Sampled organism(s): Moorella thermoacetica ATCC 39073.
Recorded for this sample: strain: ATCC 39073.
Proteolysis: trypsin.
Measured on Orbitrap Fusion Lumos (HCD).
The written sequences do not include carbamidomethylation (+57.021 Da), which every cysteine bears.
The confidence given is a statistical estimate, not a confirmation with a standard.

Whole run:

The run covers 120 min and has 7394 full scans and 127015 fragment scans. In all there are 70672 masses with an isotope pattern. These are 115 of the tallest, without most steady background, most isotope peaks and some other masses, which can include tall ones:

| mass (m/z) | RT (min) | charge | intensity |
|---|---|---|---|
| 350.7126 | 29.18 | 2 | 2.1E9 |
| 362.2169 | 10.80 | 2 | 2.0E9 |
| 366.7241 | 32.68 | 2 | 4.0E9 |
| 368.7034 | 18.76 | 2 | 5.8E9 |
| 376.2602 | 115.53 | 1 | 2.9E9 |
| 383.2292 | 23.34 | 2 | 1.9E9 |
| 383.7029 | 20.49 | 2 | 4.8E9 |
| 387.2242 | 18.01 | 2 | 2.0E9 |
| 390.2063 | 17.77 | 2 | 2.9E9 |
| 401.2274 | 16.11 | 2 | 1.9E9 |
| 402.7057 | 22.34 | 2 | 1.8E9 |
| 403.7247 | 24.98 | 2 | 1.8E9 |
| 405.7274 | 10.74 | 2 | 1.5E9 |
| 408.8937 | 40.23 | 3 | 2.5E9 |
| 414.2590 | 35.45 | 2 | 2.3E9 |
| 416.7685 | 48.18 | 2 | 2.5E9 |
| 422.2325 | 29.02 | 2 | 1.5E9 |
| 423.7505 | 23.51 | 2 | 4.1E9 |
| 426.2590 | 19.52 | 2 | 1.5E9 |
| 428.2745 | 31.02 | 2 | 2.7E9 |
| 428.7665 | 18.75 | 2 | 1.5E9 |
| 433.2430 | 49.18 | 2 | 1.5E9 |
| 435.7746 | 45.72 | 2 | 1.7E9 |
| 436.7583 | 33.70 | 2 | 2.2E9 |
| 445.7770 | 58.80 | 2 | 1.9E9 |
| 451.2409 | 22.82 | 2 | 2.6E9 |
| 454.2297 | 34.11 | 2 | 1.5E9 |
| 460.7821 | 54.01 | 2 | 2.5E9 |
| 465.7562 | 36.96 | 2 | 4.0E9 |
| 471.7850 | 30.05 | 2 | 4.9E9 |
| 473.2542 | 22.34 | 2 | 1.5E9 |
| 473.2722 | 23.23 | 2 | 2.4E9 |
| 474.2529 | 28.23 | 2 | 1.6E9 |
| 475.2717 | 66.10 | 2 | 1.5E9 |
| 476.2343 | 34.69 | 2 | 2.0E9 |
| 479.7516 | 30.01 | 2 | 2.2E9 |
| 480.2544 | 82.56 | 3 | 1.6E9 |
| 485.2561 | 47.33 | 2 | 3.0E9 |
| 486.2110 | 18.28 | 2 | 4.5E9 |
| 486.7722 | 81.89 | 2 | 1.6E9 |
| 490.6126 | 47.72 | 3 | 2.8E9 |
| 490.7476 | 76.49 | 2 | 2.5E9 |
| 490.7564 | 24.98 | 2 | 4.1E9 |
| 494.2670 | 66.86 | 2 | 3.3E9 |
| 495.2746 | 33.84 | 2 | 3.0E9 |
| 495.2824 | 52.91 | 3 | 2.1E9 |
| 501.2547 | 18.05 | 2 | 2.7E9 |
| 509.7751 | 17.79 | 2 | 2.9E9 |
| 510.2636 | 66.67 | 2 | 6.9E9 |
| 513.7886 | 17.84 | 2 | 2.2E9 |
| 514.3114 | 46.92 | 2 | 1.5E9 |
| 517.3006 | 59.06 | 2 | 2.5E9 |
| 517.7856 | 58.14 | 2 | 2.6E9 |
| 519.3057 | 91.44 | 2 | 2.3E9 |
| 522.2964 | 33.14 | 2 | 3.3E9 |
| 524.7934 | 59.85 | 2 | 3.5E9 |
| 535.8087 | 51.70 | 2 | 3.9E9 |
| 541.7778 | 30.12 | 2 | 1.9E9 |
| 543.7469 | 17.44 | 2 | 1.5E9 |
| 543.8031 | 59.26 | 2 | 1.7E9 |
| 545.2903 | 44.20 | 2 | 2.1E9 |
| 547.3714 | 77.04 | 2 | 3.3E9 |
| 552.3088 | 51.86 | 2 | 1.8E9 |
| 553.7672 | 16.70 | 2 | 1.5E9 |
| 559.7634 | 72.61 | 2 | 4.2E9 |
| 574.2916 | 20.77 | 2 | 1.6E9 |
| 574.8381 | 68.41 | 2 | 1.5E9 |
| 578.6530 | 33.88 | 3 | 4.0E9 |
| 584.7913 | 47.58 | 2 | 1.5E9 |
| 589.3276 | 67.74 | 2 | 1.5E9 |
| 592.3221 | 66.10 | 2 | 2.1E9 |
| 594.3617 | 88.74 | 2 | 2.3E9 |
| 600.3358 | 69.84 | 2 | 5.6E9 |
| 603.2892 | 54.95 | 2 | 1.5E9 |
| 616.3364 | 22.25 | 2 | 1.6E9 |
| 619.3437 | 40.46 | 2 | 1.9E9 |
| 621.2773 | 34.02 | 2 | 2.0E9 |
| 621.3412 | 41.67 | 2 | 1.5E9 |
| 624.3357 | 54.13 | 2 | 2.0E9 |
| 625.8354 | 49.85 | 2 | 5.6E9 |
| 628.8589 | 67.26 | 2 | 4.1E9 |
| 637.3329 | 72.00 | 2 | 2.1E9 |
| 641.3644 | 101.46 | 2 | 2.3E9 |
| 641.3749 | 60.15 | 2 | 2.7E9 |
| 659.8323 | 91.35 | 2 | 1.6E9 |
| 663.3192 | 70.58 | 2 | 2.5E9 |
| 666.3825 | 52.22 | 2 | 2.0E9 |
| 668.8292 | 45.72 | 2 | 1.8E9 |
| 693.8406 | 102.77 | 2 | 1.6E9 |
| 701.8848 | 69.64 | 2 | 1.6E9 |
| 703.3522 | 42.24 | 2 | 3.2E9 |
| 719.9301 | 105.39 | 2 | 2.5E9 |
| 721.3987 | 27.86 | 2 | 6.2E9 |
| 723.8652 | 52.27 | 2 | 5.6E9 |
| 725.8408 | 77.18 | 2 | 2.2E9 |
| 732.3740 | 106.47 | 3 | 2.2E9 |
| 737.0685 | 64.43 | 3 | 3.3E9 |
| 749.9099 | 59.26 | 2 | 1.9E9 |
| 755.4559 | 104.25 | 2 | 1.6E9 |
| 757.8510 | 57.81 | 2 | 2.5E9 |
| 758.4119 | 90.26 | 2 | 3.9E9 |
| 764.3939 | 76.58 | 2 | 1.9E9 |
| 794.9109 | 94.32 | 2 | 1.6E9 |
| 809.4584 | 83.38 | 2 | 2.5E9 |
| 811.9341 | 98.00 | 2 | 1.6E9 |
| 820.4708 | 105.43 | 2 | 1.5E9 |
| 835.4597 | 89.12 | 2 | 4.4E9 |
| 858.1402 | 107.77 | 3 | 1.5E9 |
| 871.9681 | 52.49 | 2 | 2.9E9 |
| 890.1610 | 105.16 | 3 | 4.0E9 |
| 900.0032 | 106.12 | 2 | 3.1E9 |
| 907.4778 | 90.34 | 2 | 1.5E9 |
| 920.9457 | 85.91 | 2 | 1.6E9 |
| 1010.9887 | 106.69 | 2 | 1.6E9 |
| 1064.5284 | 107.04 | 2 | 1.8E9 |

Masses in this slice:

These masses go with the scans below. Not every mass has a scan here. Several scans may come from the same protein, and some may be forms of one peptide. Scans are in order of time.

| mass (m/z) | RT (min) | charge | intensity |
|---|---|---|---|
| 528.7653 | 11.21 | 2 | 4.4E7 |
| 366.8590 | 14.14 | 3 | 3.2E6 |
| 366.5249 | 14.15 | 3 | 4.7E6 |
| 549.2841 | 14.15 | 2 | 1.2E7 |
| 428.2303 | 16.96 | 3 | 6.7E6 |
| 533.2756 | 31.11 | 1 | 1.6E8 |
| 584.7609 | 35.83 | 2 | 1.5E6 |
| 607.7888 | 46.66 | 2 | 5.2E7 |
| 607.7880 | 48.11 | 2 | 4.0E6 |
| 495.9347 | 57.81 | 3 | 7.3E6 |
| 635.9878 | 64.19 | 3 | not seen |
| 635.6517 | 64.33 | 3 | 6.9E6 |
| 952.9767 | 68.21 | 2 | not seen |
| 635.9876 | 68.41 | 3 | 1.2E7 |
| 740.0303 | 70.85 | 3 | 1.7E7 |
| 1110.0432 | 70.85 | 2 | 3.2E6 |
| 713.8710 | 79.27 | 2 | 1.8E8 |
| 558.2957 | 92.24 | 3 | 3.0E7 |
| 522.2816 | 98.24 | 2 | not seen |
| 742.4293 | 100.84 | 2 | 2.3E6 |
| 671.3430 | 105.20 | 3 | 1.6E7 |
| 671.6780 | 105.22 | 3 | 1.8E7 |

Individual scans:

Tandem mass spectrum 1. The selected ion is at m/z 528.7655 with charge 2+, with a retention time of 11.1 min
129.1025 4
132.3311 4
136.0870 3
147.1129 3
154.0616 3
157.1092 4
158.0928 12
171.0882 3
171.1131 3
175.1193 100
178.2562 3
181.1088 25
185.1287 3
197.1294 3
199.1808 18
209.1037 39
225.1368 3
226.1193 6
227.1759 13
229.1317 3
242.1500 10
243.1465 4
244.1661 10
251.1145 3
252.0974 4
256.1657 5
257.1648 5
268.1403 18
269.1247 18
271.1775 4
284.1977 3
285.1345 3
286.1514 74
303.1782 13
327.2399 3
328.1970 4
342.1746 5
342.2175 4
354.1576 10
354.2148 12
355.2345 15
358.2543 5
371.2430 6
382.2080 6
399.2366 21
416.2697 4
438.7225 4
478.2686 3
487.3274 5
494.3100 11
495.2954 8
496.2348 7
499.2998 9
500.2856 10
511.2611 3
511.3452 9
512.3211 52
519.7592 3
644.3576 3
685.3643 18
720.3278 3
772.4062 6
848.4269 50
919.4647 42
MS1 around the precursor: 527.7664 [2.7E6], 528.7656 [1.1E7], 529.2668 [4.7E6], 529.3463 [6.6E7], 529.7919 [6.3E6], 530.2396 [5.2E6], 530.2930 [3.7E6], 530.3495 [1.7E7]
Candidate: HAYGEQPVR
Certainty: near certain, 99%
Alternative assignments: none
Source protein: Anaerobic dimethyl sulfoxide reductase, A subunit, DmsA/YnfE (Moth_1386, Q2RIP0)
Fragment matches:
y1: 175.1193
y7: 848.4269
y8: 919.4647
b2: 209.1037
a2: 181.1088
y6: 685.3643
y1-17: 158.0928
y3-17: 354.2148
b3-18: 354.1576
y4: 499.2998
y3: 371.2430
internal QP: 226.1193
y2-17: 257.1648
y1-18: 157.1092
parent-18^2+: 519.7592
internal PV: 197.1294

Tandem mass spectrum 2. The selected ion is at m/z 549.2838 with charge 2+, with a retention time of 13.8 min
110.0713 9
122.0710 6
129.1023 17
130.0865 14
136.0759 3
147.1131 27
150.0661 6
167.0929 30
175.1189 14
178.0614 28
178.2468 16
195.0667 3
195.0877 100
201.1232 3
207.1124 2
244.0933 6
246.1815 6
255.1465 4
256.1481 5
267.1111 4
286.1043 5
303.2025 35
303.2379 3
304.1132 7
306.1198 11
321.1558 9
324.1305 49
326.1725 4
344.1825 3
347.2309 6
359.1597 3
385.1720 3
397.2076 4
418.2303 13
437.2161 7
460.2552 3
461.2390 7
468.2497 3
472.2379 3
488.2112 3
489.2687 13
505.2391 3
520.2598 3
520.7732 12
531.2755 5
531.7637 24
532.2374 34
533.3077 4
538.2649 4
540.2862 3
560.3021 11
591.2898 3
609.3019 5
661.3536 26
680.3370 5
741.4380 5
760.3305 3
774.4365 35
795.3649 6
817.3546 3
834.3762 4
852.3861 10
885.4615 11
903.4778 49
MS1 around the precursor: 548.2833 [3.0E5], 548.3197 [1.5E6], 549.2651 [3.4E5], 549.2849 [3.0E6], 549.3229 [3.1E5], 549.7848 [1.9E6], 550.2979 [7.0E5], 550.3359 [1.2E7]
Candidate: GHELTAADGVK
Certainty: near certain, 99%
Alternative assignments: none
Source protein: Anaerobic dimethyl sulfoxide reductase, A subunit, DmsA/YnfE (Moth_1386, Q2RIP0)
Fragment matches:
b2: 195.0877
b3: 324.1305
y9: 903.4778
y8: 774.4365
y3: 303.2025
a2: 167.0929
y1: 147.1131
y7: 661.3536
y1-18: 129.1023
y1-17: 130.0865
y4: 418.2303
y5: 489.2687
y10^2+: 520.7732
y9-18: 885.4615
b3-18: 306.1198
y6: 560.3021
b9: 852.3861
imm(H): 110.0713
b4: 437.2161
internal ADG: 244.0933
y2: 246.1815
b8: 795.3649
b6: 609.3019
b7: 680.3370
internal ELT-18: 326.1725
b5: 538.2649
internal HE: 267.1111
b9-18: 834.3762
internal TAAD: 359.1597
b6-18: 591.2898
y5-17: 472.2379
internal ELT: 344.1825

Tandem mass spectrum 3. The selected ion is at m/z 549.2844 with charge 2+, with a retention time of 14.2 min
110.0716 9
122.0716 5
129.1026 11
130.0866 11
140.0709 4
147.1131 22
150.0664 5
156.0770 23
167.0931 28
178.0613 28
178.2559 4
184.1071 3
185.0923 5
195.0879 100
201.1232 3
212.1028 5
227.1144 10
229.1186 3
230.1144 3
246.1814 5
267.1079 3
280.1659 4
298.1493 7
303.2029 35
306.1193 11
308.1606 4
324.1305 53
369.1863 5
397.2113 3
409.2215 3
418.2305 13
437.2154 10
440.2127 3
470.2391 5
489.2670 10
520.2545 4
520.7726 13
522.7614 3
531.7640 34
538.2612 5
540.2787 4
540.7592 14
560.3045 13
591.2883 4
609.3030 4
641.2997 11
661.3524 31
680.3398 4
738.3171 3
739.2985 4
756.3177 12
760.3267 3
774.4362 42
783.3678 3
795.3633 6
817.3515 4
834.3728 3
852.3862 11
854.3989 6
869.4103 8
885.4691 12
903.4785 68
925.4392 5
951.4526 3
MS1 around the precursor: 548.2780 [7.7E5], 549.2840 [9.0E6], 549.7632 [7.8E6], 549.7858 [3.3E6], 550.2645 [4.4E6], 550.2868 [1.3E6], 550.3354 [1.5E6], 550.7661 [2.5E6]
The same precursor as scan 2 and at about the same time. Recurring here: that scan's y3, y4, y5, y6, y7, y8, y9 and y10^2+.
Candidate: GHELTAADGVK
Certainty: near certain, 99%
Alternative assignments: none
Source protein: Anaerobic dimethyl sulfoxide reductase, A subunit, DmsA/YnfE (Moth_1386, Q2RIP0)
Fragment matches:
b2: 195.0879
y9: 903.4785
b3: 324.1305
y8: 774.4362
y3: 303.2029
y7: 661.3524
a2: 167.0931
y1: 147.1131
y10^2+: 520.7726
y6: 560.3045
y4: 418.2305
y9-18: 885.4691
y1-18: 129.1026
y1-17: 130.0866
b9: 852.3862
b3-18: 306.1193
b4: 437.2154
y5: 489.2670
imm(H): 110.0716
b8: 795.3633
y2: 246.1814
b5: 538.2612
parent-18^2+: 540.2787
b6: 609.3030
b5-18: 520.2545
b7: 680.3398
b6-18: 591.2883
b9-18: 834.3728
b10: 951.4526
internal HE: 267.1079
a4: 409.2215

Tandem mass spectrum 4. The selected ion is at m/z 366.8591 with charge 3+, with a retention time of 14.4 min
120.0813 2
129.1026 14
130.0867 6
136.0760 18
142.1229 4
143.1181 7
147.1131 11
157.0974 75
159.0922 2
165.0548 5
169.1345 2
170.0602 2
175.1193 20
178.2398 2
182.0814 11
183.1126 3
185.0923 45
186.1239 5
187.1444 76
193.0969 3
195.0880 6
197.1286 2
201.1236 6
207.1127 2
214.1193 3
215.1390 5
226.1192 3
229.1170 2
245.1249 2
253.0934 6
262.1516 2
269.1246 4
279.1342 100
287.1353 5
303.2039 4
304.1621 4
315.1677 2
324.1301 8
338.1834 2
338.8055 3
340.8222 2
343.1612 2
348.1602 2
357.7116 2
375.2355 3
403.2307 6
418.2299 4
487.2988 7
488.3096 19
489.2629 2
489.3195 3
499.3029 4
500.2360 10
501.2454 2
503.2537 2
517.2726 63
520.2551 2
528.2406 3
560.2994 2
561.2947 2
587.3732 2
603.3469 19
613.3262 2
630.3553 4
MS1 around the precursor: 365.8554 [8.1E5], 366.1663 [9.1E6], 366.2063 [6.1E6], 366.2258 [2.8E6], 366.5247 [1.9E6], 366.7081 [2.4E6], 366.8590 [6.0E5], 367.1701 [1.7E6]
Candidate: GHELTAADGVK selected as M+1
Certainty: very likely, 85%
Alternative assignments: none
Source protein: Anaerobic dimethyl sulfoxide reductase, A subunit, DmsA/YnfE (Moth_1386, Q2RIP0)
Fragment matches:
y1-18: 129.1026
y1: 147.1131
b3: 324.1301
y1-17: 130.0867
b2: 195.0880
y3: 303.2039
y4: 418.2299
y6: 560.2994
y5: 489.2629
b5-18: 520.2551

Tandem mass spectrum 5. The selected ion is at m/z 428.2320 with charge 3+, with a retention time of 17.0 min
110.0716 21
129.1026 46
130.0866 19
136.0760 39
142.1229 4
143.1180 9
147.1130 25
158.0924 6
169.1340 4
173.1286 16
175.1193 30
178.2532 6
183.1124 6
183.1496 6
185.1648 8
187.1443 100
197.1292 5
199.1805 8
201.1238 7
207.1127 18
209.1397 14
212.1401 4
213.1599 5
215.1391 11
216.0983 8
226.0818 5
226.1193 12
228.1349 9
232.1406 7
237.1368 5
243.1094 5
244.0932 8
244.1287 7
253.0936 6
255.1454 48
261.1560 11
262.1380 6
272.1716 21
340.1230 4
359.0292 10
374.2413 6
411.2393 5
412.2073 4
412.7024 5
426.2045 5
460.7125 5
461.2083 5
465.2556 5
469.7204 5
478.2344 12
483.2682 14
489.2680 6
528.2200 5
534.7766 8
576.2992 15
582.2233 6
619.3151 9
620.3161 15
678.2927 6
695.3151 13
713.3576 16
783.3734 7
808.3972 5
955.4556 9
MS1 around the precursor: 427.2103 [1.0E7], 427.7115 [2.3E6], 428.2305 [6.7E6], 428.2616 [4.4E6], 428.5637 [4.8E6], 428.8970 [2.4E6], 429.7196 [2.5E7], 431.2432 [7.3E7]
Candidate: TLINQHSDINK
Certainty: near certain, 99%
Alternative assignments: none
Source protein: Anaerobic dimethyl sulfoxide reductase, A subunit, DmsA/YnfE (Moth_1386, Q2RIP0)
Fragment matches:
a2: 187.1443
y1-18: 129.1026
y1: 147.1130
imm(H): 110.0716
y1-17: 130.0866
y6: 713.3576
y5: 576.2992
y8^2+: 478.2344
b2: 215.1391
y2: 261.1560
y8: 955.4556
y9^2+: 534.7766
y2-17: 244.1287
y3: 374.2413
y4: 489.2680
y8-17^2+: 469.7204
y7-17^2+: 412.7024
b2-18: 197.1292
internal HSD: 340.1230
y7-18^2+: 412.2073

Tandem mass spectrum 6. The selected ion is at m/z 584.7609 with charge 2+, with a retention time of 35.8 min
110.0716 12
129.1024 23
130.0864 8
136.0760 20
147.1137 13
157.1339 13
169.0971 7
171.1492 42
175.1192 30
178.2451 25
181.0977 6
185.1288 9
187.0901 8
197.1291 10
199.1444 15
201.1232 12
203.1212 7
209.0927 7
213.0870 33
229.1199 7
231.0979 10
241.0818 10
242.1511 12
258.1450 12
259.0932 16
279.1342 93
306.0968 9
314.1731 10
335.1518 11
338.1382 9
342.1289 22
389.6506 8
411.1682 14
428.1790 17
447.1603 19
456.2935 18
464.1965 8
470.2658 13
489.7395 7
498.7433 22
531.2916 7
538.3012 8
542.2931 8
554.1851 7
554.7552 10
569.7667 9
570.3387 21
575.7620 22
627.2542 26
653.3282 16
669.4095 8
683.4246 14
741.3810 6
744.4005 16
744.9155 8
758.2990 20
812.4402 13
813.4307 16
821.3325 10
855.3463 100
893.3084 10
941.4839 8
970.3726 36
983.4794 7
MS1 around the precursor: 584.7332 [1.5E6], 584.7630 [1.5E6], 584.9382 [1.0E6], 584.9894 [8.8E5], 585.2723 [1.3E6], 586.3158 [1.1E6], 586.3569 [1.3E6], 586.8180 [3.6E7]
Candidate: VVDPMYECR
Certainty: near certain, 99%
Alternative assignments: none
Source protein: Anaerobic dimethyl sulfoxide reductase, A subunit, DmsA/YnfE (Moth_1386, Q2RIP0)
Fragment matches:
y6: 855.3463
a2: 171.1492
y7: 970.3726
y1: 175.1192
y4: 627.2542
parent-18^2+: 575.7620
imm(Y): 136.0760
y5: 758.2990
y3-17: 447.1603
y6^2+: 428.1790
b2: 199.1444
y2: 335.1518
b3: 314.1731
y3: 464.1965

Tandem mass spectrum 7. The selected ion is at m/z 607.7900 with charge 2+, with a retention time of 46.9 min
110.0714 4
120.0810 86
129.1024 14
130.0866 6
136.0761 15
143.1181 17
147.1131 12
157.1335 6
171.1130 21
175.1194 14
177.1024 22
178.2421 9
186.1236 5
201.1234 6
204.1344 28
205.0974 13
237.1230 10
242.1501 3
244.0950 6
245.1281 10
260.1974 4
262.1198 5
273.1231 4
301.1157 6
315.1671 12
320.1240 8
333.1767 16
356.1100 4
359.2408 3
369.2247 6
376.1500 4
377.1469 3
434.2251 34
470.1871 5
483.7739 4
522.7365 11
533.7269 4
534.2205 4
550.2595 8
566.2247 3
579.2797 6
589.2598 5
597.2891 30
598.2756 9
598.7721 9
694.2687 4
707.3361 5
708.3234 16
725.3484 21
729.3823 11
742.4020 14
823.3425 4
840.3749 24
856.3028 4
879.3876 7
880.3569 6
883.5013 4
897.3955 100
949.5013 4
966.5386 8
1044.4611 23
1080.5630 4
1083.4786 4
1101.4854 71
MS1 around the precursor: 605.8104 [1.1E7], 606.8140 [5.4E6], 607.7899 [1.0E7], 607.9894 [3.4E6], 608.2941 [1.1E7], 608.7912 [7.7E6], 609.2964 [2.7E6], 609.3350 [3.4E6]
Candidate: LGFGDQYTEGK
Certainty: near certain, 99%
Alternative assignments: none
Source protein: Anaerobic dimethyl sulfoxide reductase, A subunit, DmsA/YnfE (Moth_1386, Q2RIP0)
Fragment matches:
y8: 897.3955
imm(F): 120.0810
y10: 1101.4854
y4: 434.2251
y5: 597.2891
y2: 204.1344
y7: 840.3749
y9: 1044.4611
internal GF-28: 177.1024
b2: 171.1130
y6: 725.3484
a2: 143.1181
y3: 333.1767
y6-17: 708.3234
imm(Y): 136.0761
y1-18: 129.1024
internal GF: 205.0974
y1: 147.1131
y3-18: 315.1671
y9^2+: 522.7365
internal FGD: 320.1240
y8-18: 879.3876
y5-18: 579.2797
internal DQ: 244.0950
internal GDQ: 301.1157
y1-17: 130.0866
y6-18: 707.3361
y2-18: 186.1236
internal GFG: 262.1198
y10-18: 1083.4786
y7-17: 823.3425
internal GFGD: 377.1469

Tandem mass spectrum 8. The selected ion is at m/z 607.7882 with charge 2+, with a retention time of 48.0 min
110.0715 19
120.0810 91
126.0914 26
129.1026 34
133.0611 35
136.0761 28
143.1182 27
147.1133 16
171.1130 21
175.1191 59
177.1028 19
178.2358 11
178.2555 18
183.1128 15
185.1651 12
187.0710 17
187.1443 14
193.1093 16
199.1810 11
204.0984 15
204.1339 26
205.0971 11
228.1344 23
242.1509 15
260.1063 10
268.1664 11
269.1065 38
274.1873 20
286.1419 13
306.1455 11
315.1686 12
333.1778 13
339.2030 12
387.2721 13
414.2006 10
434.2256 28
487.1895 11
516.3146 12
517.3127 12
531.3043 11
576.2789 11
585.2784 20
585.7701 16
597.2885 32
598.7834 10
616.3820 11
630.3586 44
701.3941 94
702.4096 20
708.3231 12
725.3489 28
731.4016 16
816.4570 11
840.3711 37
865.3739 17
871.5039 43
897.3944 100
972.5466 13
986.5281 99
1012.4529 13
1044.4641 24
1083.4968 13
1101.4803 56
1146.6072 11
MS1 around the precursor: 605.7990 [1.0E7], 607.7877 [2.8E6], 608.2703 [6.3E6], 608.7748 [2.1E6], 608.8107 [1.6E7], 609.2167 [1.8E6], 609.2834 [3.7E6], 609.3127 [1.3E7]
The same precursor as scan 7. The peaks in common include that scan's y3, y4, y5, y6, y7, y8, y9 and y10.
Candidate: LGFGDQYTEGK
Certainty: near certain, 99%
Alternative assignments: none
Source protein: Anaerobic dimethyl sulfoxide reductase, A subunit, DmsA/YnfE (Moth_1386, Q2RIP0)
Fragment matches:
y8: 897.3944
imm(F): 120.0810
y10: 1101.4803
y7: 840.3711
y1-18: 129.1026
y5: 597.2885
imm(Y): 136.0761
y6: 725.3489
y4: 434.2256
a2: 143.1182
y2: 204.1339
y9: 1044.4641
b2: 171.1130
b8-17: 865.3739
y1: 147.1133
y3: 333.1778
y3-18: 315.1686
y6-17: 708.3231
parent-18^2+: 598.7834

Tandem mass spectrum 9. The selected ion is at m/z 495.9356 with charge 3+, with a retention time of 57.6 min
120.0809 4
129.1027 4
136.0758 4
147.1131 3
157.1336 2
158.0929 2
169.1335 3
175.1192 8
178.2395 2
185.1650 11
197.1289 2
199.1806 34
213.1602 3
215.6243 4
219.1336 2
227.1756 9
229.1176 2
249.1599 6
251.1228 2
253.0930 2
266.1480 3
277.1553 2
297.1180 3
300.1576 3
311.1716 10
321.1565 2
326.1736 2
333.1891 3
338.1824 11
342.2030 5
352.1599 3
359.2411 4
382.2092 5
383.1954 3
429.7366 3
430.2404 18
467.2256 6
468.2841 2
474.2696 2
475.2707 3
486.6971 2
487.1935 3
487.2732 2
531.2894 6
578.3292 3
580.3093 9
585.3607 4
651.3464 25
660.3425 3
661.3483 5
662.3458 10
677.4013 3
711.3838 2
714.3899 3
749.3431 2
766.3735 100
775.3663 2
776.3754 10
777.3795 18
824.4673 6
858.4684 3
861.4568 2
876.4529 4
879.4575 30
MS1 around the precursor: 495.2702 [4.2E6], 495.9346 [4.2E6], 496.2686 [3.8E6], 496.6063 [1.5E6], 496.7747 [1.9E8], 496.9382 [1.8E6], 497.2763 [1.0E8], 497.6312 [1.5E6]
Candidate: ILVHDVFMTPSAR
Certainty: near certain, 99%
Alternative assignments: none
Source protein: Anaerobic dimethyl sulfoxide reductase, A subunit, DmsA/YnfE (Moth_1386, Q2RIP0)
Fragment matches:
a2: 199.1806
y4: 430.2404
b2: 227.1756
y1: 175.1192
b7: 824.4673
y5: 531.2894
imm(F): 120.0809
y4^2+: 215.6243
b6: 677.4013
b5: 578.3292
y3: 333.1891
y5^2+: 266.1480
internal VHD: 352.1599
y1-17: 158.0929

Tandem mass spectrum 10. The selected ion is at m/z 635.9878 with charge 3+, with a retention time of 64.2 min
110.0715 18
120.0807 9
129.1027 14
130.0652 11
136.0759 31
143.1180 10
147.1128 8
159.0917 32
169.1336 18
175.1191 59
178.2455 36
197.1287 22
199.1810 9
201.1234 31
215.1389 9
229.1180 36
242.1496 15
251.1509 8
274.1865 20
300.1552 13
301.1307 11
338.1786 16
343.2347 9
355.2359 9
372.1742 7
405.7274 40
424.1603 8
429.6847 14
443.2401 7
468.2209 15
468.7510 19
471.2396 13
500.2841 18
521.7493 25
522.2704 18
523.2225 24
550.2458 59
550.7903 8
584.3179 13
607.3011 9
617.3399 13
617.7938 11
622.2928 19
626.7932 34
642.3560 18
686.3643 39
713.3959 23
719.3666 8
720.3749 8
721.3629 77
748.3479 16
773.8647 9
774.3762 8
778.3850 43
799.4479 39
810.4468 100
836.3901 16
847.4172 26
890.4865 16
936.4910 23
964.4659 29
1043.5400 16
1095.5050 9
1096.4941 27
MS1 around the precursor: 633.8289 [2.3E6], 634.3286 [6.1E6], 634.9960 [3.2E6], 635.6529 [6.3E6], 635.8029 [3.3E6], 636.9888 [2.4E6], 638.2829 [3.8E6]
Candidate: N(deam)GGHGVVVGWMPAGQNPVK selected as M+1
Certainty: likely, 70%
Alternative assignments: none
Source protein: Anaerobic dimethyl sulfoxide reductase, A subunit, DmsA/YnfE (Moth_1386, Q2RIP0), if the peptide is right
Fragment matches:
y8: 810.4468
b8: 721.3629
b9: 778.3850
y8^2+: 405.7274
imm(W): 159.0917
b10: 964.4659
b6: 523.2225
y7: 713.3959
b7: 622.2928
imm(H): 110.0715
y6: 642.3560
internal PAGQN: 468.2209
y1-18: 129.1027
y3: 343.2347
internal GVVV: 355.2359
b11: 1095.5050
y1: 147.1128
b5: 424.1603

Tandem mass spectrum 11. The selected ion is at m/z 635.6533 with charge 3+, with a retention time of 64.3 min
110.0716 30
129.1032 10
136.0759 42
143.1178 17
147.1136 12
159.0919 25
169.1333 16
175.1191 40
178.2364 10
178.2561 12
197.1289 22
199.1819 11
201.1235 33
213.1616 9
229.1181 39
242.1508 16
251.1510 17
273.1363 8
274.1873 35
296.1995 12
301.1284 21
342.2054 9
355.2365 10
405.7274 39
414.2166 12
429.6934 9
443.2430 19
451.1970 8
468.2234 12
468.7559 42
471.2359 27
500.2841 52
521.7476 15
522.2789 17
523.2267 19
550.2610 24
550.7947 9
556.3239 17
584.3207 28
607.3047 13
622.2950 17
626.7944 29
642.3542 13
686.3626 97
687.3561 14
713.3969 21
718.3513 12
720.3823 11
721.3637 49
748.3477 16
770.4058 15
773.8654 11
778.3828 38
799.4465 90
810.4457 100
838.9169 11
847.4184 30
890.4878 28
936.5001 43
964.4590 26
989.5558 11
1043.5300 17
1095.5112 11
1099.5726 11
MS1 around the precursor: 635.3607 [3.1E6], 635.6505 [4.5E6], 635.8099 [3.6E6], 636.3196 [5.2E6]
Candidate: N(deam)GGHGVVVGWMPAGQNPVK
Certainty: very likely, 95%
Alternative assignments: none
Source protein: Anaerobic dimethyl sulfoxide reductase, A subunit, DmsA/YnfE (Moth_1386, Q2RIP0)
Fragment matches:
y8: 810.4457
b8: 721.3637
y8^2+: 405.7274
b9: 778.3828
imm(H): 110.0716
b10: 964.4590
imm(W): 159.0919
y7: 713.3969
b6: 523.2267
b7: 622.2950
y6: 642.3542
internal PAGQN: 468.2234
y1: 147.1136
b11: 1095.5112
internal GVVV: 355.2365
y1-18: 129.1032

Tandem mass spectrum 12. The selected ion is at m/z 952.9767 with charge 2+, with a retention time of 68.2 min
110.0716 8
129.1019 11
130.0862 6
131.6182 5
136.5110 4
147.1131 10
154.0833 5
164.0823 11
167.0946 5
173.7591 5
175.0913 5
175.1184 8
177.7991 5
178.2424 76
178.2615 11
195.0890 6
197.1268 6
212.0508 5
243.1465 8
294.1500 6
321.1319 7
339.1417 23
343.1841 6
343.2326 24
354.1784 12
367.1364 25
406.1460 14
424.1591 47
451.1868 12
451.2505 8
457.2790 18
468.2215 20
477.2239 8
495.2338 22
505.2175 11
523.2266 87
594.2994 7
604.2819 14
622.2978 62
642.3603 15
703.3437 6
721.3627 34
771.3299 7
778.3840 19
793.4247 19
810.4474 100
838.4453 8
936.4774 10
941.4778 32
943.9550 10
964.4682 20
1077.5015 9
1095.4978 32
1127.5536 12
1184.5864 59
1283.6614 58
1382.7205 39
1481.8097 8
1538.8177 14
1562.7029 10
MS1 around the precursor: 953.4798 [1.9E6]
Same neutral mass as scan 11, at another charge, but 4 min later. Recurring here: that scan's b7, b8, b9, b10, b11, y1, y6 and y8.
Candidate: N(deam)GGHGVVVGWMPAGQNPVK
Certainty: near certain, 98%
Alternative assignments: none
Source protein: Anaerobic dimethyl sulfoxide reductase, A subunit, DmsA/YnfE (Moth_1386, Q2RIP0)
Fragment matches:
y8: 810.4474
b6: 523.2266
b7: 622.2978
y11: 1184.5864
y12: 1283.6614
b5: 424.1591
y13: 1382.7205
b8: 721.3627
y9: 941.4778
b11: 1095.4978
b4: 367.1364
y3: 343.2326
a4: 339.1417
a6: 495.2338
internal PAGQN: 468.2215
b10: 964.4682
b9: 778.3840
y8-17: 793.4247
y4: 457.2790
y6: 642.3603
b5-18: 406.1460
y15: 1538.8177
b7-18: 604.2819
internal PAGQ: 354.1784
y10: 1127.5536
y1-18: 129.1019
b6-18: 505.2175
b16: 1562.7029
parent-18^2+: 943.9550
y1: 147.1131
b11-18: 1077.5015
imm(H): 110.0716
y14: 1481.8097
y16^2+: 838.4453
a7: 594.2994
internal GH: 195.0890
y1-17: 130.0862
b8-18: 703.3437
internal PV: 197.1268
internal GH-28: 167.0946

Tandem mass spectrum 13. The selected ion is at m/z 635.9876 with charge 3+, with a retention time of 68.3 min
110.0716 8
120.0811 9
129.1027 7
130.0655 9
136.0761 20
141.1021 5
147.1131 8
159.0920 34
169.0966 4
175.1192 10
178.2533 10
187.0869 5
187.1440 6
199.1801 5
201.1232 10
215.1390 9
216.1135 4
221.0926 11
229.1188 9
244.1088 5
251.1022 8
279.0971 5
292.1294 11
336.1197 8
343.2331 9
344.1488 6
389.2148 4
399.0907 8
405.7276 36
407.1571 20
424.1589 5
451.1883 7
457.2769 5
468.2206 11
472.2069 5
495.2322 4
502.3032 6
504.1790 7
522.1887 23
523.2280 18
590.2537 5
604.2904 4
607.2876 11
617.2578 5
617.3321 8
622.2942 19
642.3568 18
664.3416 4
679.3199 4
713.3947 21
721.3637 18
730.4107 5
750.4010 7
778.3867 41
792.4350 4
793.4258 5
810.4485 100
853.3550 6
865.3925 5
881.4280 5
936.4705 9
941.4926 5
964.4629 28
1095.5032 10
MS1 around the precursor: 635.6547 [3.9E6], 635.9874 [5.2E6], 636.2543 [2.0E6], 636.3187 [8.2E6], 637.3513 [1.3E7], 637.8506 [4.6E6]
Candidate: N(deam)GGHGVVVGWMPAGQNPVK selected as M+1
Certainty: very likely, 90%
Alternative assignments: none
Source protein: Anaerobic dimethyl sulfoxide reductase, A subunit, DmsA/YnfE (Moth_1386, Q2RIP0)
Fragment matches:
y8: 810.4485
b9: 778.3867
y8^2+: 405.7276
imm(W): 159.0920
b10: 964.4629
y7: 713.3947
b7: 622.2942
b6: 523.2280
b8: 721.3637
y6: 642.3568
internal PAGQN: 468.2206
b11: 1095.5032
a10: 936.4705
y3: 343.2331
y1: 147.1131
imm(H): 110.0716
y1-18: 129.1027
y8-17: 793.4258
internal GW: 244.1088
b5: 424.1589
y4: 457.2769
internal PA-28: 141.1021
y9: 941.4926
internal GW-28: 216.1135
a6: 495.2322
b7-18: 604.2904
internal PA: 169.0966

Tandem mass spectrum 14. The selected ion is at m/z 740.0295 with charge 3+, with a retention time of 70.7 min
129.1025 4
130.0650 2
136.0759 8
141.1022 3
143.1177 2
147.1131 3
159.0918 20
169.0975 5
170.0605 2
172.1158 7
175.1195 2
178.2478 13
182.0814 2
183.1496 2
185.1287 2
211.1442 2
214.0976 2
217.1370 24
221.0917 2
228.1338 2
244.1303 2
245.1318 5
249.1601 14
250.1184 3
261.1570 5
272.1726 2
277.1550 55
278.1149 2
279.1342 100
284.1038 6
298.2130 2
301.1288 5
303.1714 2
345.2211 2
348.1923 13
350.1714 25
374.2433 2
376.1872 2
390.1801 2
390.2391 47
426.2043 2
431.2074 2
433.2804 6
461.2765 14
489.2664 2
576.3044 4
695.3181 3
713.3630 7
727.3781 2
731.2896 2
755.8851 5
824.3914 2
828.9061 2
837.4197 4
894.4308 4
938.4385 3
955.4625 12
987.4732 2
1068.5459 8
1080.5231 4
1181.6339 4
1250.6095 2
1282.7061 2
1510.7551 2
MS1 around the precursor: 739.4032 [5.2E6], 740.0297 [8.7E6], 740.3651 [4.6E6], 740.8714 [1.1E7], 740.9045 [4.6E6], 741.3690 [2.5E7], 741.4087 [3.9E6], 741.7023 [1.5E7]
Against scan 5, the neutral mass is about 935.39 Da heavier. The peaks in common include scan 5's y1, y2, y3, y4, y5, y6 and y8.
Candidate: MIWNYGGNTLINQHSDINK
Certainty: near certain, 99%
Alternative assignments: none
Source protein: Anaerobic dimethyl sulfoxide reductase, A subunit, DmsA/YnfE (Moth_1386, Q2RIP0)
Fragment matches:
a2: 217.1370
imm(W): 159.0918
y8: 955.4625
imm(Y): 136.0759
y9: 1068.5459
y6: 713.3630
y2: 261.1570
y14^2+: 755.8851
b2: 245.1318
y5: 576.3044
y10: 1181.6339
y1-18: 129.1025
y15^2+: 837.4197
y16^2+: 894.4308
y1: 147.1131
y8-17: 938.4385
b3: 431.2074
y13^2+: 727.3781
internal YGG: 278.1149
y14: 1510.7551
y15-17^2+: 828.9061
y4: 489.2664
y2-17: 244.1303
y17^2+: 987.4732
y3: 374.2433
y7-17: 824.3914

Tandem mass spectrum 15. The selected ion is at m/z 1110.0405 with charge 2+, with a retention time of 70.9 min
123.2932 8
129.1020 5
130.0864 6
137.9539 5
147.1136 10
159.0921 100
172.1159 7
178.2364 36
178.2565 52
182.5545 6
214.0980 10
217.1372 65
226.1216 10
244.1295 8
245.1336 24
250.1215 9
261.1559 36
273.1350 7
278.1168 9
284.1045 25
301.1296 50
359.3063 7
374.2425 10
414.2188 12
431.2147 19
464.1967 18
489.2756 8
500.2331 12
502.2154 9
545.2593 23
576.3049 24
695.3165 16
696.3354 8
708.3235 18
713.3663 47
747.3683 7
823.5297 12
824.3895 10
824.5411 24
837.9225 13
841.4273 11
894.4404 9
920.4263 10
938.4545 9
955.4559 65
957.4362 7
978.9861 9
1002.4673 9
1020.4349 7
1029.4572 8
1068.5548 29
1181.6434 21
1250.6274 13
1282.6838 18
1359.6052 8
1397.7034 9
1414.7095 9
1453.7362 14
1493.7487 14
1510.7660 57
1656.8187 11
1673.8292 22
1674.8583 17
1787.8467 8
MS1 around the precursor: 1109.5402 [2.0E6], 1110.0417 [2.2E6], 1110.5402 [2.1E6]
Candidate: MIWNYGGNTLINQHSDINK selected as M+1
Certainty: near certain, 99%
Alternative assignments: none
Source protein: Anaerobic dimethyl sulfoxide reductase, A subunit, DmsA/YnfE (Moth_1386, Q2RIP0)
Fragment matches:
imm(W): 159.0921
a2: 217.1372
y8: 955.4559
y14: 1510.7660
internal WN: 301.1296
y6: 713.3663
y2: 261.1559
y9: 1068.5548
b2: 245.1336
y5: 576.3049
b4: 545.2593
y15: 1673.8292
y10: 1181.6434
b3: 431.2147
b5: 708.3235
y11: 1282.6838
internal WNY: 464.1967
y13: 1453.7362
y14-17: 1493.7487
internal IWN: 414.2188
y15-17: 1656.8187
y7: 841.4273
y1: 147.1136
y3: 374.2425
y7-17: 824.3895
y8-17: 938.4545
internal NY-28: 250.1215
internal NY: 278.1168
y17-17^2+: 978.9861
y16^2+: 894.4404
y16: 1787.8467
y4: 489.2756
y6-17: 696.3354
y2-17: 244.1295
y14-17^2+: 747.3683
b9-17: 1020.4349
internal WN-28: 273.1350
y1-17: 130.0864
y1-18: 129.1020

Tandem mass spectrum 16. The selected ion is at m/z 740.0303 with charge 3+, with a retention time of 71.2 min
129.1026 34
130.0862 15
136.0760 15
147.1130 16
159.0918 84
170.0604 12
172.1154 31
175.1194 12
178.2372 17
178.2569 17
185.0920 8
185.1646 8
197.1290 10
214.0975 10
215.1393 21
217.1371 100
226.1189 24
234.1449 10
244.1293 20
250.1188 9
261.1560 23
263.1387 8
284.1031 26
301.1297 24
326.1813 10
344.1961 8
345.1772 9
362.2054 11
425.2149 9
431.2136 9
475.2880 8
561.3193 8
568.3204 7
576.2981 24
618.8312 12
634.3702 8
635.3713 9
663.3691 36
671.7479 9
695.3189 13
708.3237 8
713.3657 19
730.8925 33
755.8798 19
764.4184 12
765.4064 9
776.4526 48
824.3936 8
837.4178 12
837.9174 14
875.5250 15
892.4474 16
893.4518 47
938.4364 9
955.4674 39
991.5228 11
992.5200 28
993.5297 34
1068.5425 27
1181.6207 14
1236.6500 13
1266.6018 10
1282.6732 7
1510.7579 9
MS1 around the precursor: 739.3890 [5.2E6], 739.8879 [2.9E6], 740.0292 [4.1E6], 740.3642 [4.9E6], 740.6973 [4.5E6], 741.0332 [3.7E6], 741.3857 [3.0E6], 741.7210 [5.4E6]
Same precursor as scan 14. The peaks in common include scan 14's y5, y6, y8, y9, y10, y14, y14^2+ and y15^2+.
Candidate: MIWNYGGNTLINQHSDINK
Certainty: near certain, 99%
Alternative assignments: none
Source protein: Anaerobic dimethyl sulfoxide reductase, A subunit, DmsA/YnfE (Moth_1386, Q2RIP0)
Fragment matches:
a2: 217.1371
imm(W): 159.0918
y8: 955.4674
y1-18: 129.1026
y9: 1068.5425
y5: 576.2981
y2: 261.1560
y2-17: 244.1293
y6: 713.3657
y14^2+: 755.8798
y1: 147.1130
imm(Y): 136.0760
y1-17: 130.0862
y10: 1181.6207
y15^2+ isotope: 837.9174
y15^2+: 837.4178
y8-17: 938.4364
b3: 431.2136
y14: 1510.7579
y7-17: 824.3936
b5: 708.3237
y11: 1282.6732

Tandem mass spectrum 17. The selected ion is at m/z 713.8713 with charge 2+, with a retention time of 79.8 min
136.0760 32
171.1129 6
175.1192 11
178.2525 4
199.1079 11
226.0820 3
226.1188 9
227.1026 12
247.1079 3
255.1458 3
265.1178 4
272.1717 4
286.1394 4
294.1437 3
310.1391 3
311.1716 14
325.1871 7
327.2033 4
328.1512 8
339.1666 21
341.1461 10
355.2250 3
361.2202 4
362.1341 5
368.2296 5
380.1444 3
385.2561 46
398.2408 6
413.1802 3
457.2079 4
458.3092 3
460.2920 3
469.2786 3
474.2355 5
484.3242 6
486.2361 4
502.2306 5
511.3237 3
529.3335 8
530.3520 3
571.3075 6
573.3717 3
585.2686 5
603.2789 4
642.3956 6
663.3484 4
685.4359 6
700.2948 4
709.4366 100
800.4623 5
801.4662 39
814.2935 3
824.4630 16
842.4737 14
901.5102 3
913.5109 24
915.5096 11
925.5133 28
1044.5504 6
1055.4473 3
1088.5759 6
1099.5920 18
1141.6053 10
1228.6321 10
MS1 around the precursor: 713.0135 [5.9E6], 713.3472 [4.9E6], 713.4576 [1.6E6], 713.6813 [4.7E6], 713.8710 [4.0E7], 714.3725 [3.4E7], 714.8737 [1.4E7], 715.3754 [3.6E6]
Candidate: TPEWAEAITGVPR
Certainty: near certain, 99%
Alternative assignments: none
Source protein: Anaerobic dimethyl sulfoxide reductase, A subunit, DmsA/YnfE (Moth_1386, Q2RIP0)
Fragment matches:
y9: 913.5109
y10: 1099.5920
y8-18: 824.4630
y8: 842.4737
b2: 199.1079
y1: 175.1192
y11: 1228.6321
b3: 328.1512
y6: 642.3956
a2: 171.1129
b5: 585.2686
y2: 272.1717
y12^2+: 663.3484
b3-18: 310.1391
y2-17: 255.1458
internal PEW: 413.1802

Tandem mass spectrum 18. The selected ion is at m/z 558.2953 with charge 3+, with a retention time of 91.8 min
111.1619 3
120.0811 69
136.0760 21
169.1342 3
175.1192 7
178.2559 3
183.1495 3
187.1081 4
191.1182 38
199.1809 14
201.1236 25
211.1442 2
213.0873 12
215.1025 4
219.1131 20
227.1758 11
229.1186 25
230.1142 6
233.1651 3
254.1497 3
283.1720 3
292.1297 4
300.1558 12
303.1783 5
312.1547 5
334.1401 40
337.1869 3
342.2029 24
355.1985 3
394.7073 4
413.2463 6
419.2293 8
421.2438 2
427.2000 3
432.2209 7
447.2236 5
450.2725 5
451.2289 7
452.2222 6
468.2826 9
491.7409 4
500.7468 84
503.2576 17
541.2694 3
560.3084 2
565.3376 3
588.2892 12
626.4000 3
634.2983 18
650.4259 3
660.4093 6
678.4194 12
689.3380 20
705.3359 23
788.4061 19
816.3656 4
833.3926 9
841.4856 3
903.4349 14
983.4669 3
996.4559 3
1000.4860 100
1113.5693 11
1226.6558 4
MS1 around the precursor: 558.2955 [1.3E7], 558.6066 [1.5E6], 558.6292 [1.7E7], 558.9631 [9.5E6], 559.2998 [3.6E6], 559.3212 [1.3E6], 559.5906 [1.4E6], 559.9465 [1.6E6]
Candidate: FADILLPDVTHFER
Certainty: near certain, 99%
Alternative assignments: none
Source protein: Anaerobic dimethyl sulfoxide reductase, A subunit, DmsA/YnfE (Moth_1386, Q2RIP0)
Fragment matches:
y8: 1000.4860
y8^2+: 500.7468
imm(F): 120.0811
b3: 334.1401
a2: 191.1182
internal DI: 229.1186
internal VT: 201.1236
internal DIL: 342.2029
b2: 219.1131
y5: 689.3380
y6: 788.4061
internal IL-28: 199.1809
y7: 903.4349
y4: 588.2892
internal PD: 213.0873
internal ADI: 300.1558
internal IL: 227.1758
y9: 1113.5693
a4: 419.2293
y3: 451.2289
y1: 175.1192
y7^2+: 452.2222
b4: 447.2236
internal PDV: 312.1547
y6^2+: 394.7073
internal DV: 215.1025
y10: 1226.6558
y8-18^2+: 491.7409
internal DV-28: 187.1081
y8-17: 983.4669
internal LP-28: 183.1495
b5: 560.3084
internal LP: 211.1442

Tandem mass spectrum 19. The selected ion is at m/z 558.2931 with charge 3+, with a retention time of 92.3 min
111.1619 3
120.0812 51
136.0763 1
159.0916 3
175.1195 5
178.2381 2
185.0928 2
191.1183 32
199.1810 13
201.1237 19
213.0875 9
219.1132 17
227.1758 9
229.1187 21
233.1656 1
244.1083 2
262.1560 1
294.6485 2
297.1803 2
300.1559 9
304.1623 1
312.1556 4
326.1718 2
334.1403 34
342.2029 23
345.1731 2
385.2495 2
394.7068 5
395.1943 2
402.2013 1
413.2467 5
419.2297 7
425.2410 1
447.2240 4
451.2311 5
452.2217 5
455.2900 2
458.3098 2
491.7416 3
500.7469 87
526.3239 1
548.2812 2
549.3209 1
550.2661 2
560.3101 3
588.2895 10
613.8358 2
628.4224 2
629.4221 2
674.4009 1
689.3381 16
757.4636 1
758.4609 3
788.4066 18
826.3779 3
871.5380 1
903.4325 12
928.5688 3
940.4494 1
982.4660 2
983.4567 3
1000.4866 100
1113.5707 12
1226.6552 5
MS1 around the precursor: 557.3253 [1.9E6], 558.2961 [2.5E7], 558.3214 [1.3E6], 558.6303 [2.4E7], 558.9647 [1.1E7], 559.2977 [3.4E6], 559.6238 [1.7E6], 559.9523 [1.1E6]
Same precursor as scan 18 and at about the same time. Shared peaks include that scan's y6, y6^2+, y7, y7^2+, y8, y8^2+, y9 and y10.
Candidate: FADILLPDVTHFER
Certainty: near certain, 99%
Alternative assignments: none
Source protein: Anaerobic dimethyl sulfoxide reductase, A subunit, DmsA/YnfE (Moth_1386, Q2RIP0)
Fragment matches:
y8: 1000.4866
y8^2+: 500.7469
imm(F): 120.0812
b3: 334.1403
a2: 191.1183
internal DIL: 342.2029
internal DI: 229.1187
internal VT: 201.1237
y6: 788.4066
b2: 219.1132
y5: 689.3381
internal IL-28: 199.1810
y7: 903.4325
y9: 1113.5707
y4: 588.2895
internal IL: 227.1758
internal PD: 213.0875
internal ADI: 300.1559
a4: 419.2297
y3: 451.2311
y7^2+: 452.2217
y1: 175.1195
y6^2+: 394.7068
y10: 1226.6552
internal PDV: 312.1556
b4: 447.2240
y8-18^2+: 491.7416
y8-17: 983.4567
b5: 560.3101
y4^2+: 294.6485
y10^2+: 613.8358
internal PD-28: 185.0928
y5^2+: 345.1731
y9-18^2+: 548.2812
internal PDVTH: 550.2661
internal DILL: 455.2900
internal LPD: 326.1718
y2: 304.1623
internal LPDV: 425.2410

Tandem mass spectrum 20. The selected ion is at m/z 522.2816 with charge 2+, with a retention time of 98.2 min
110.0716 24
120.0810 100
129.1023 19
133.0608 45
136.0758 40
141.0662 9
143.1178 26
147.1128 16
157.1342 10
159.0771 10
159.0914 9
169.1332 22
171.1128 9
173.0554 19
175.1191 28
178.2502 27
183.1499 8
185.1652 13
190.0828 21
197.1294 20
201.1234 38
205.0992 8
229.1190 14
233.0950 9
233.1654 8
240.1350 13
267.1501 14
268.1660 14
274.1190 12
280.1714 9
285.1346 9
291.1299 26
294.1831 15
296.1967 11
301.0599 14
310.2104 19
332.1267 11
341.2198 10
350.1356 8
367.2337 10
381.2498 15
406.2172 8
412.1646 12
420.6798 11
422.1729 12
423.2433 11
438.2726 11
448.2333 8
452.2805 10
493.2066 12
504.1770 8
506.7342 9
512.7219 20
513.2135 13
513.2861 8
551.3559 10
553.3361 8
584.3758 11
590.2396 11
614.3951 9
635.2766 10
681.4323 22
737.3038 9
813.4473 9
Candidate: GLPVLAAMTGN
Certainty: near certain, 98%
Alternative assignments: none
Source protein: Anaerobic dimethyl sulfoxide reductase, A subunit, DmsA/YnfE (Moth_1386, Q2RIP0)
Fragment matches:
y1: 133.0608
a2: 143.1178
y3: 291.1299
y2: 190.0828
y2-17: 173.0554
internal LPV: 310.2104
internal PVLA: 381.2498
b3: 268.1660
y5: 493.2066
y4: 422.1729
b4: 367.2337
b6: 551.3559
b2: 171.1128

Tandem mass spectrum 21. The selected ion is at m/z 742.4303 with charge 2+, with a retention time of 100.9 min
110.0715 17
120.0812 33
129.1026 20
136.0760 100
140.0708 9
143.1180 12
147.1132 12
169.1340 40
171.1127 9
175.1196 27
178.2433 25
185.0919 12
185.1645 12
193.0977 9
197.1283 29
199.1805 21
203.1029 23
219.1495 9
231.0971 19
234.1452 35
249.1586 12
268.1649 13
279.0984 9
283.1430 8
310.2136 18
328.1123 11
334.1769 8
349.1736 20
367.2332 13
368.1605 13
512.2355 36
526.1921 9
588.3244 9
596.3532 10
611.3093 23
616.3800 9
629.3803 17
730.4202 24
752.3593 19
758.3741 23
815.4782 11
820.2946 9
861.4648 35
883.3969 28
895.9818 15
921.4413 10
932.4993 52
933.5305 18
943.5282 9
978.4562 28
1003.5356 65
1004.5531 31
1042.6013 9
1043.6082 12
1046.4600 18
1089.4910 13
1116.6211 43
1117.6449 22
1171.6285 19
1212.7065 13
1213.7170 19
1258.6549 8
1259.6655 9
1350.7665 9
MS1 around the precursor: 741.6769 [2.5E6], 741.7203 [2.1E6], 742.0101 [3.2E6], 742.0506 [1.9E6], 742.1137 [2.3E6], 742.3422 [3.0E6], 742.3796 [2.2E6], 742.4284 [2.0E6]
Candidate: GLPVLAAMTGNIGIR selected as M+1
Certainty: near certain, 99%
Alternative assignments: none
Source protein: Anaerobic dimethyl sulfoxide reductase, A subunit, DmsA/YnfE (Moth_1386, Q2RIP0)
Fragment matches:
y10: 1003.5356
y9: 932.4993
y11: 1116.6211
y8: 861.4648
y1: 175.1196
y7: 730.4202
internal LPV: 310.2136
y6: 629.3803
b3: 268.1649
b4: 367.2332
a2: 143.1180
b2: 171.1127

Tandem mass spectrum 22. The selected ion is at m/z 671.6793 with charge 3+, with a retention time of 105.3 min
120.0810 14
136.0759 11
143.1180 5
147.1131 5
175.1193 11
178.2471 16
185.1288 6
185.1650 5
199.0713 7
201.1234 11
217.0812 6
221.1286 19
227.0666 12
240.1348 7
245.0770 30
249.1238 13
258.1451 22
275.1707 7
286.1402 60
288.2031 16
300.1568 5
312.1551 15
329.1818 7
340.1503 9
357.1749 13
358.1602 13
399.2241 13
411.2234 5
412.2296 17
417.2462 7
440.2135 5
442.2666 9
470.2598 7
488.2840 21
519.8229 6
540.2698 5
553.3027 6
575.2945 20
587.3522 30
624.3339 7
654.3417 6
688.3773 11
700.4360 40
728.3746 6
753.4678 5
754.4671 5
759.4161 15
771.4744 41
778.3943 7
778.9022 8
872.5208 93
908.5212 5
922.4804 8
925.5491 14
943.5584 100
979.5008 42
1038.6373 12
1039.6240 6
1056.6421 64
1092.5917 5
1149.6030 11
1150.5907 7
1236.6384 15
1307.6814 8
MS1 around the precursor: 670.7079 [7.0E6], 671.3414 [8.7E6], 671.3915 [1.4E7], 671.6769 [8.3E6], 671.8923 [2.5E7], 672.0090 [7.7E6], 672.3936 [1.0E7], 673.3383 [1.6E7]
Candidate: EDIVTFASGIGYAIYHQK selected as M+1
Certainty: near certain, 99%
Alternative assignments: none
Source protein: Anaerobic dimethyl sulfoxide reductase, A subunit, DmsA/YnfE (Moth_1386, Q2RIP0)
Fragment matches:
y8: 979.5008
b2: 245.0770
y2-17: 258.1451
y4: 575.2945
y3: 412.2296
y6: 759.4161
y11: 1236.6384
imm(F): 120.0810
b3: 358.1602
b2-18: 227.0666
y10: 1149.6030
imm(Y): 136.0759
y5: 688.3773
b3-18: 340.1503
y14^2+ isotope: 778.9022
y12: 1307.6814
y7: 922.4804
internal ASGI: 329.1818
y14^2+: 778.3943
y2: 275.1707
y12^2+: 654.3417
a2: 217.0812
b5-18: 540.2698
y9: 1092.5917
y1: 147.1131

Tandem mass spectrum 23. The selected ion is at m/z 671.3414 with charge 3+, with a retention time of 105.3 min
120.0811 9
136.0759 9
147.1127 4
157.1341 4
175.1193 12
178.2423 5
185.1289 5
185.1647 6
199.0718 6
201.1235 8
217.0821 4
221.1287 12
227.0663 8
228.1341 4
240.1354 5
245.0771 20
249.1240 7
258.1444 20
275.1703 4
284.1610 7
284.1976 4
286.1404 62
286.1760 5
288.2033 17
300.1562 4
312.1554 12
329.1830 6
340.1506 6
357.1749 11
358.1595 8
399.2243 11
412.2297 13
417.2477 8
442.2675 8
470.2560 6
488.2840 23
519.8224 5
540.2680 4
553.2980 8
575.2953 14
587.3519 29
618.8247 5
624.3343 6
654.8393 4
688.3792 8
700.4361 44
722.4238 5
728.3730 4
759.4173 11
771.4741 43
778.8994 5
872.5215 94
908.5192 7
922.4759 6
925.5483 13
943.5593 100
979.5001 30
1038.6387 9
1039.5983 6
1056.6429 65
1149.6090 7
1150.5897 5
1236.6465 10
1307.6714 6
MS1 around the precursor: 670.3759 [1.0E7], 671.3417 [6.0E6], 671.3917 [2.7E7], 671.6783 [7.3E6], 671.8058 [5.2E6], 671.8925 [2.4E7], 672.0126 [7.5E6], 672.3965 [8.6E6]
Candidate: EDIVTFASGIGYAIYHQK
Certainty: near certain, 99%
Alternative assignments: none
Source protein: Anaerobic dimethyl sulfoxide reductase, A subunit, DmsA/YnfE (Moth_1386, Q2RIP0)
Fragment matches:
y8: 979.5001
b2: 245.0771
y2-17: 258.1444
y4: 575.2953
y3: 412.2297
y6: 759.4173
y11: 1236.6465
imm(Y): 136.0759
imm(F): 120.0811
b2-18: 227.0663
y5: 688.3792
b3: 358.1595
y10: 1149.6090
b3-18: 340.1506
y7: 922.4759
y12: 1307.6714
internal ASGI: 329.1830
y11^2+: 618.8247
a2: 217.0821
y1: 147.1127
y2: 275.1703
internal GIG: 228.1341
b5-18: 540.2680
Likely interfering peptide: DGILATALVAELR (2+, m/z 671.39): y1 175.1193, b3 286.1404, y2 288.2033, b4 399.2243, y3 417.2477, y4 488.2840, y5 587.3519, y6 700.4361, y7 771.4741, y8 872.5215, y9 943.5593, y10 1056.6429

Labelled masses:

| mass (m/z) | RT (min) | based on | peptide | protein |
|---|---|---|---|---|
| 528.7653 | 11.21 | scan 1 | HAYGEQPVR | Anaerobic dimethyl sulfoxide reductase, A subunit, DmsA/YnfE (Q2RIP0) |
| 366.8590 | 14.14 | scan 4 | GHELTAADGVK selected as M+1 | Anaerobic dimethyl sulfoxide reductase, A subunit, DmsA/YnfE (Q2RIP0) |
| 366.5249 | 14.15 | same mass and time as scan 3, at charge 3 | GHELTAADGVK | Anaerobic dimethyl sulfoxide reductase, A subunit, DmsA/YnfE (Q2RIP0) |
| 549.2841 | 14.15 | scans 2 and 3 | GHELTAADGVK | Anaerobic dimethyl sulfoxide reductase, A subunit, DmsA/YnfE (Q2RIP0) |
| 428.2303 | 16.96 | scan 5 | TLINQHSDINK | Anaerobic dimethyl sulfoxide reductase, A subunit, DmsA/YnfE (Q2RIP0) |
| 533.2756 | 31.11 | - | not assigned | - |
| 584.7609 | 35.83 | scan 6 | VVDPMYECR | Anaerobic dimethyl sulfoxide reductase, A subunit, DmsA/YnfE (Q2RIP0) |
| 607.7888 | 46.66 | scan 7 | LGFGDQYTEGK | Anaerobic dimethyl sulfoxide reductase, A subunit, DmsA/YnfE (Q2RIP0) |
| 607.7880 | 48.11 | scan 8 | LGFGDQYTEGK | Anaerobic dimethyl sulfoxide reductase, A subunit, DmsA/YnfE (Q2RIP0) |
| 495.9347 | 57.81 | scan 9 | ILVHDVFMTPSAR | Anaerobic dimethyl sulfoxide reductase, A subunit, DmsA/YnfE (Q2RIP0) |
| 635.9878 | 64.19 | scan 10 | N(deam)GGHGVVVGWMPAGQNPVK selected as M+1 (uncertain) | Anaerobic dimethyl sulfoxide reductase, A subunit, DmsA/YnfE (Q2RIP0), if the peptide is right |
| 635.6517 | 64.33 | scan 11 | N(deam)GGHGVVVGWMPAGQNPVK | Anaerobic dimethyl sulfoxide reductase, A subunit, DmsA/YnfE (Q2RIP0) |
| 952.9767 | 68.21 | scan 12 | N(deam)GGHGVVVGWMPAGQNPVK | Anaerobic dimethyl sulfoxide reductase, A subunit, DmsA/YnfE (Q2RIP0) |
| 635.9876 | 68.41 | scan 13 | N(deam)GGHGVVVGWMPAGQNPVK selected as M+1 | Anaerobic dimethyl sulfoxide reductase, A subunit, DmsA/YnfE (Q2RIP0) |
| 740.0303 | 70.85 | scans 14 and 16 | MIWNYGGNTLINQHSDINK | Anaerobic dimethyl sulfoxide reductase, A subunit, DmsA/YnfE (Q2RIP0) |
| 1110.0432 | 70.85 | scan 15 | MIWNYGGNTLINQHSDINK selected as M+1 | Anaerobic dimethyl sulfoxide reductase, A subunit, DmsA/YnfE (Q2RIP0) |
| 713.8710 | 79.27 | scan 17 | TPEWAEAITGVPR | Anaerobic dimethyl sulfoxide reductase, A subunit, DmsA/YnfE (Q2RIP0) |
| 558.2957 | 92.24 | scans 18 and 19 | FADILLPDVTHFER | Anaerobic dimethyl sulfoxide reductase, A subunit, DmsA/YnfE (Q2RIP0) |
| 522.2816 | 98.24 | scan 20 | GLPVLAAMTGN | Anaerobic dimethyl sulfoxide reductase, A subunit, DmsA/YnfE (Q2RIP0) |
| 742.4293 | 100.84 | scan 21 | GLPVLAAMTGNIGIR selected as M+1 | Anaerobic dimethyl sulfoxide reductase, A subunit, DmsA/YnfE (Q2RIP0) |
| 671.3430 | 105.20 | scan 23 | EDIVTFASGIGYAIYHQK | Anaerobic dimethyl sulfoxide reductase, A subunit, DmsA/YnfE (Q2RIP0) |
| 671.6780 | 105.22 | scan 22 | EDIVTFASGIGYAIYHQK selected as M+1 | Anaerobic dimethyl sulfoxide reductase, A subunit, DmsA/YnfE (Q2RIP0) |

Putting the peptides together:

- Scans 1, 2, 3, 4, 5, 6, 7, 8, 9, 11, 12, 13, 14, 15, 16, 17, 18, 19, 20, 21, 22 and 23: 13 peptides of Anaerobic dimethyl sulfoxide reductase, A subunit, DmsA/YnfE (Moth_1386, Q2RIP0). These scans cover residues 347-359, 386-409, 417-435, 450-460, 471-489, 503-556 and 569-579 of its 799 residues. Scan 10 may belong here too.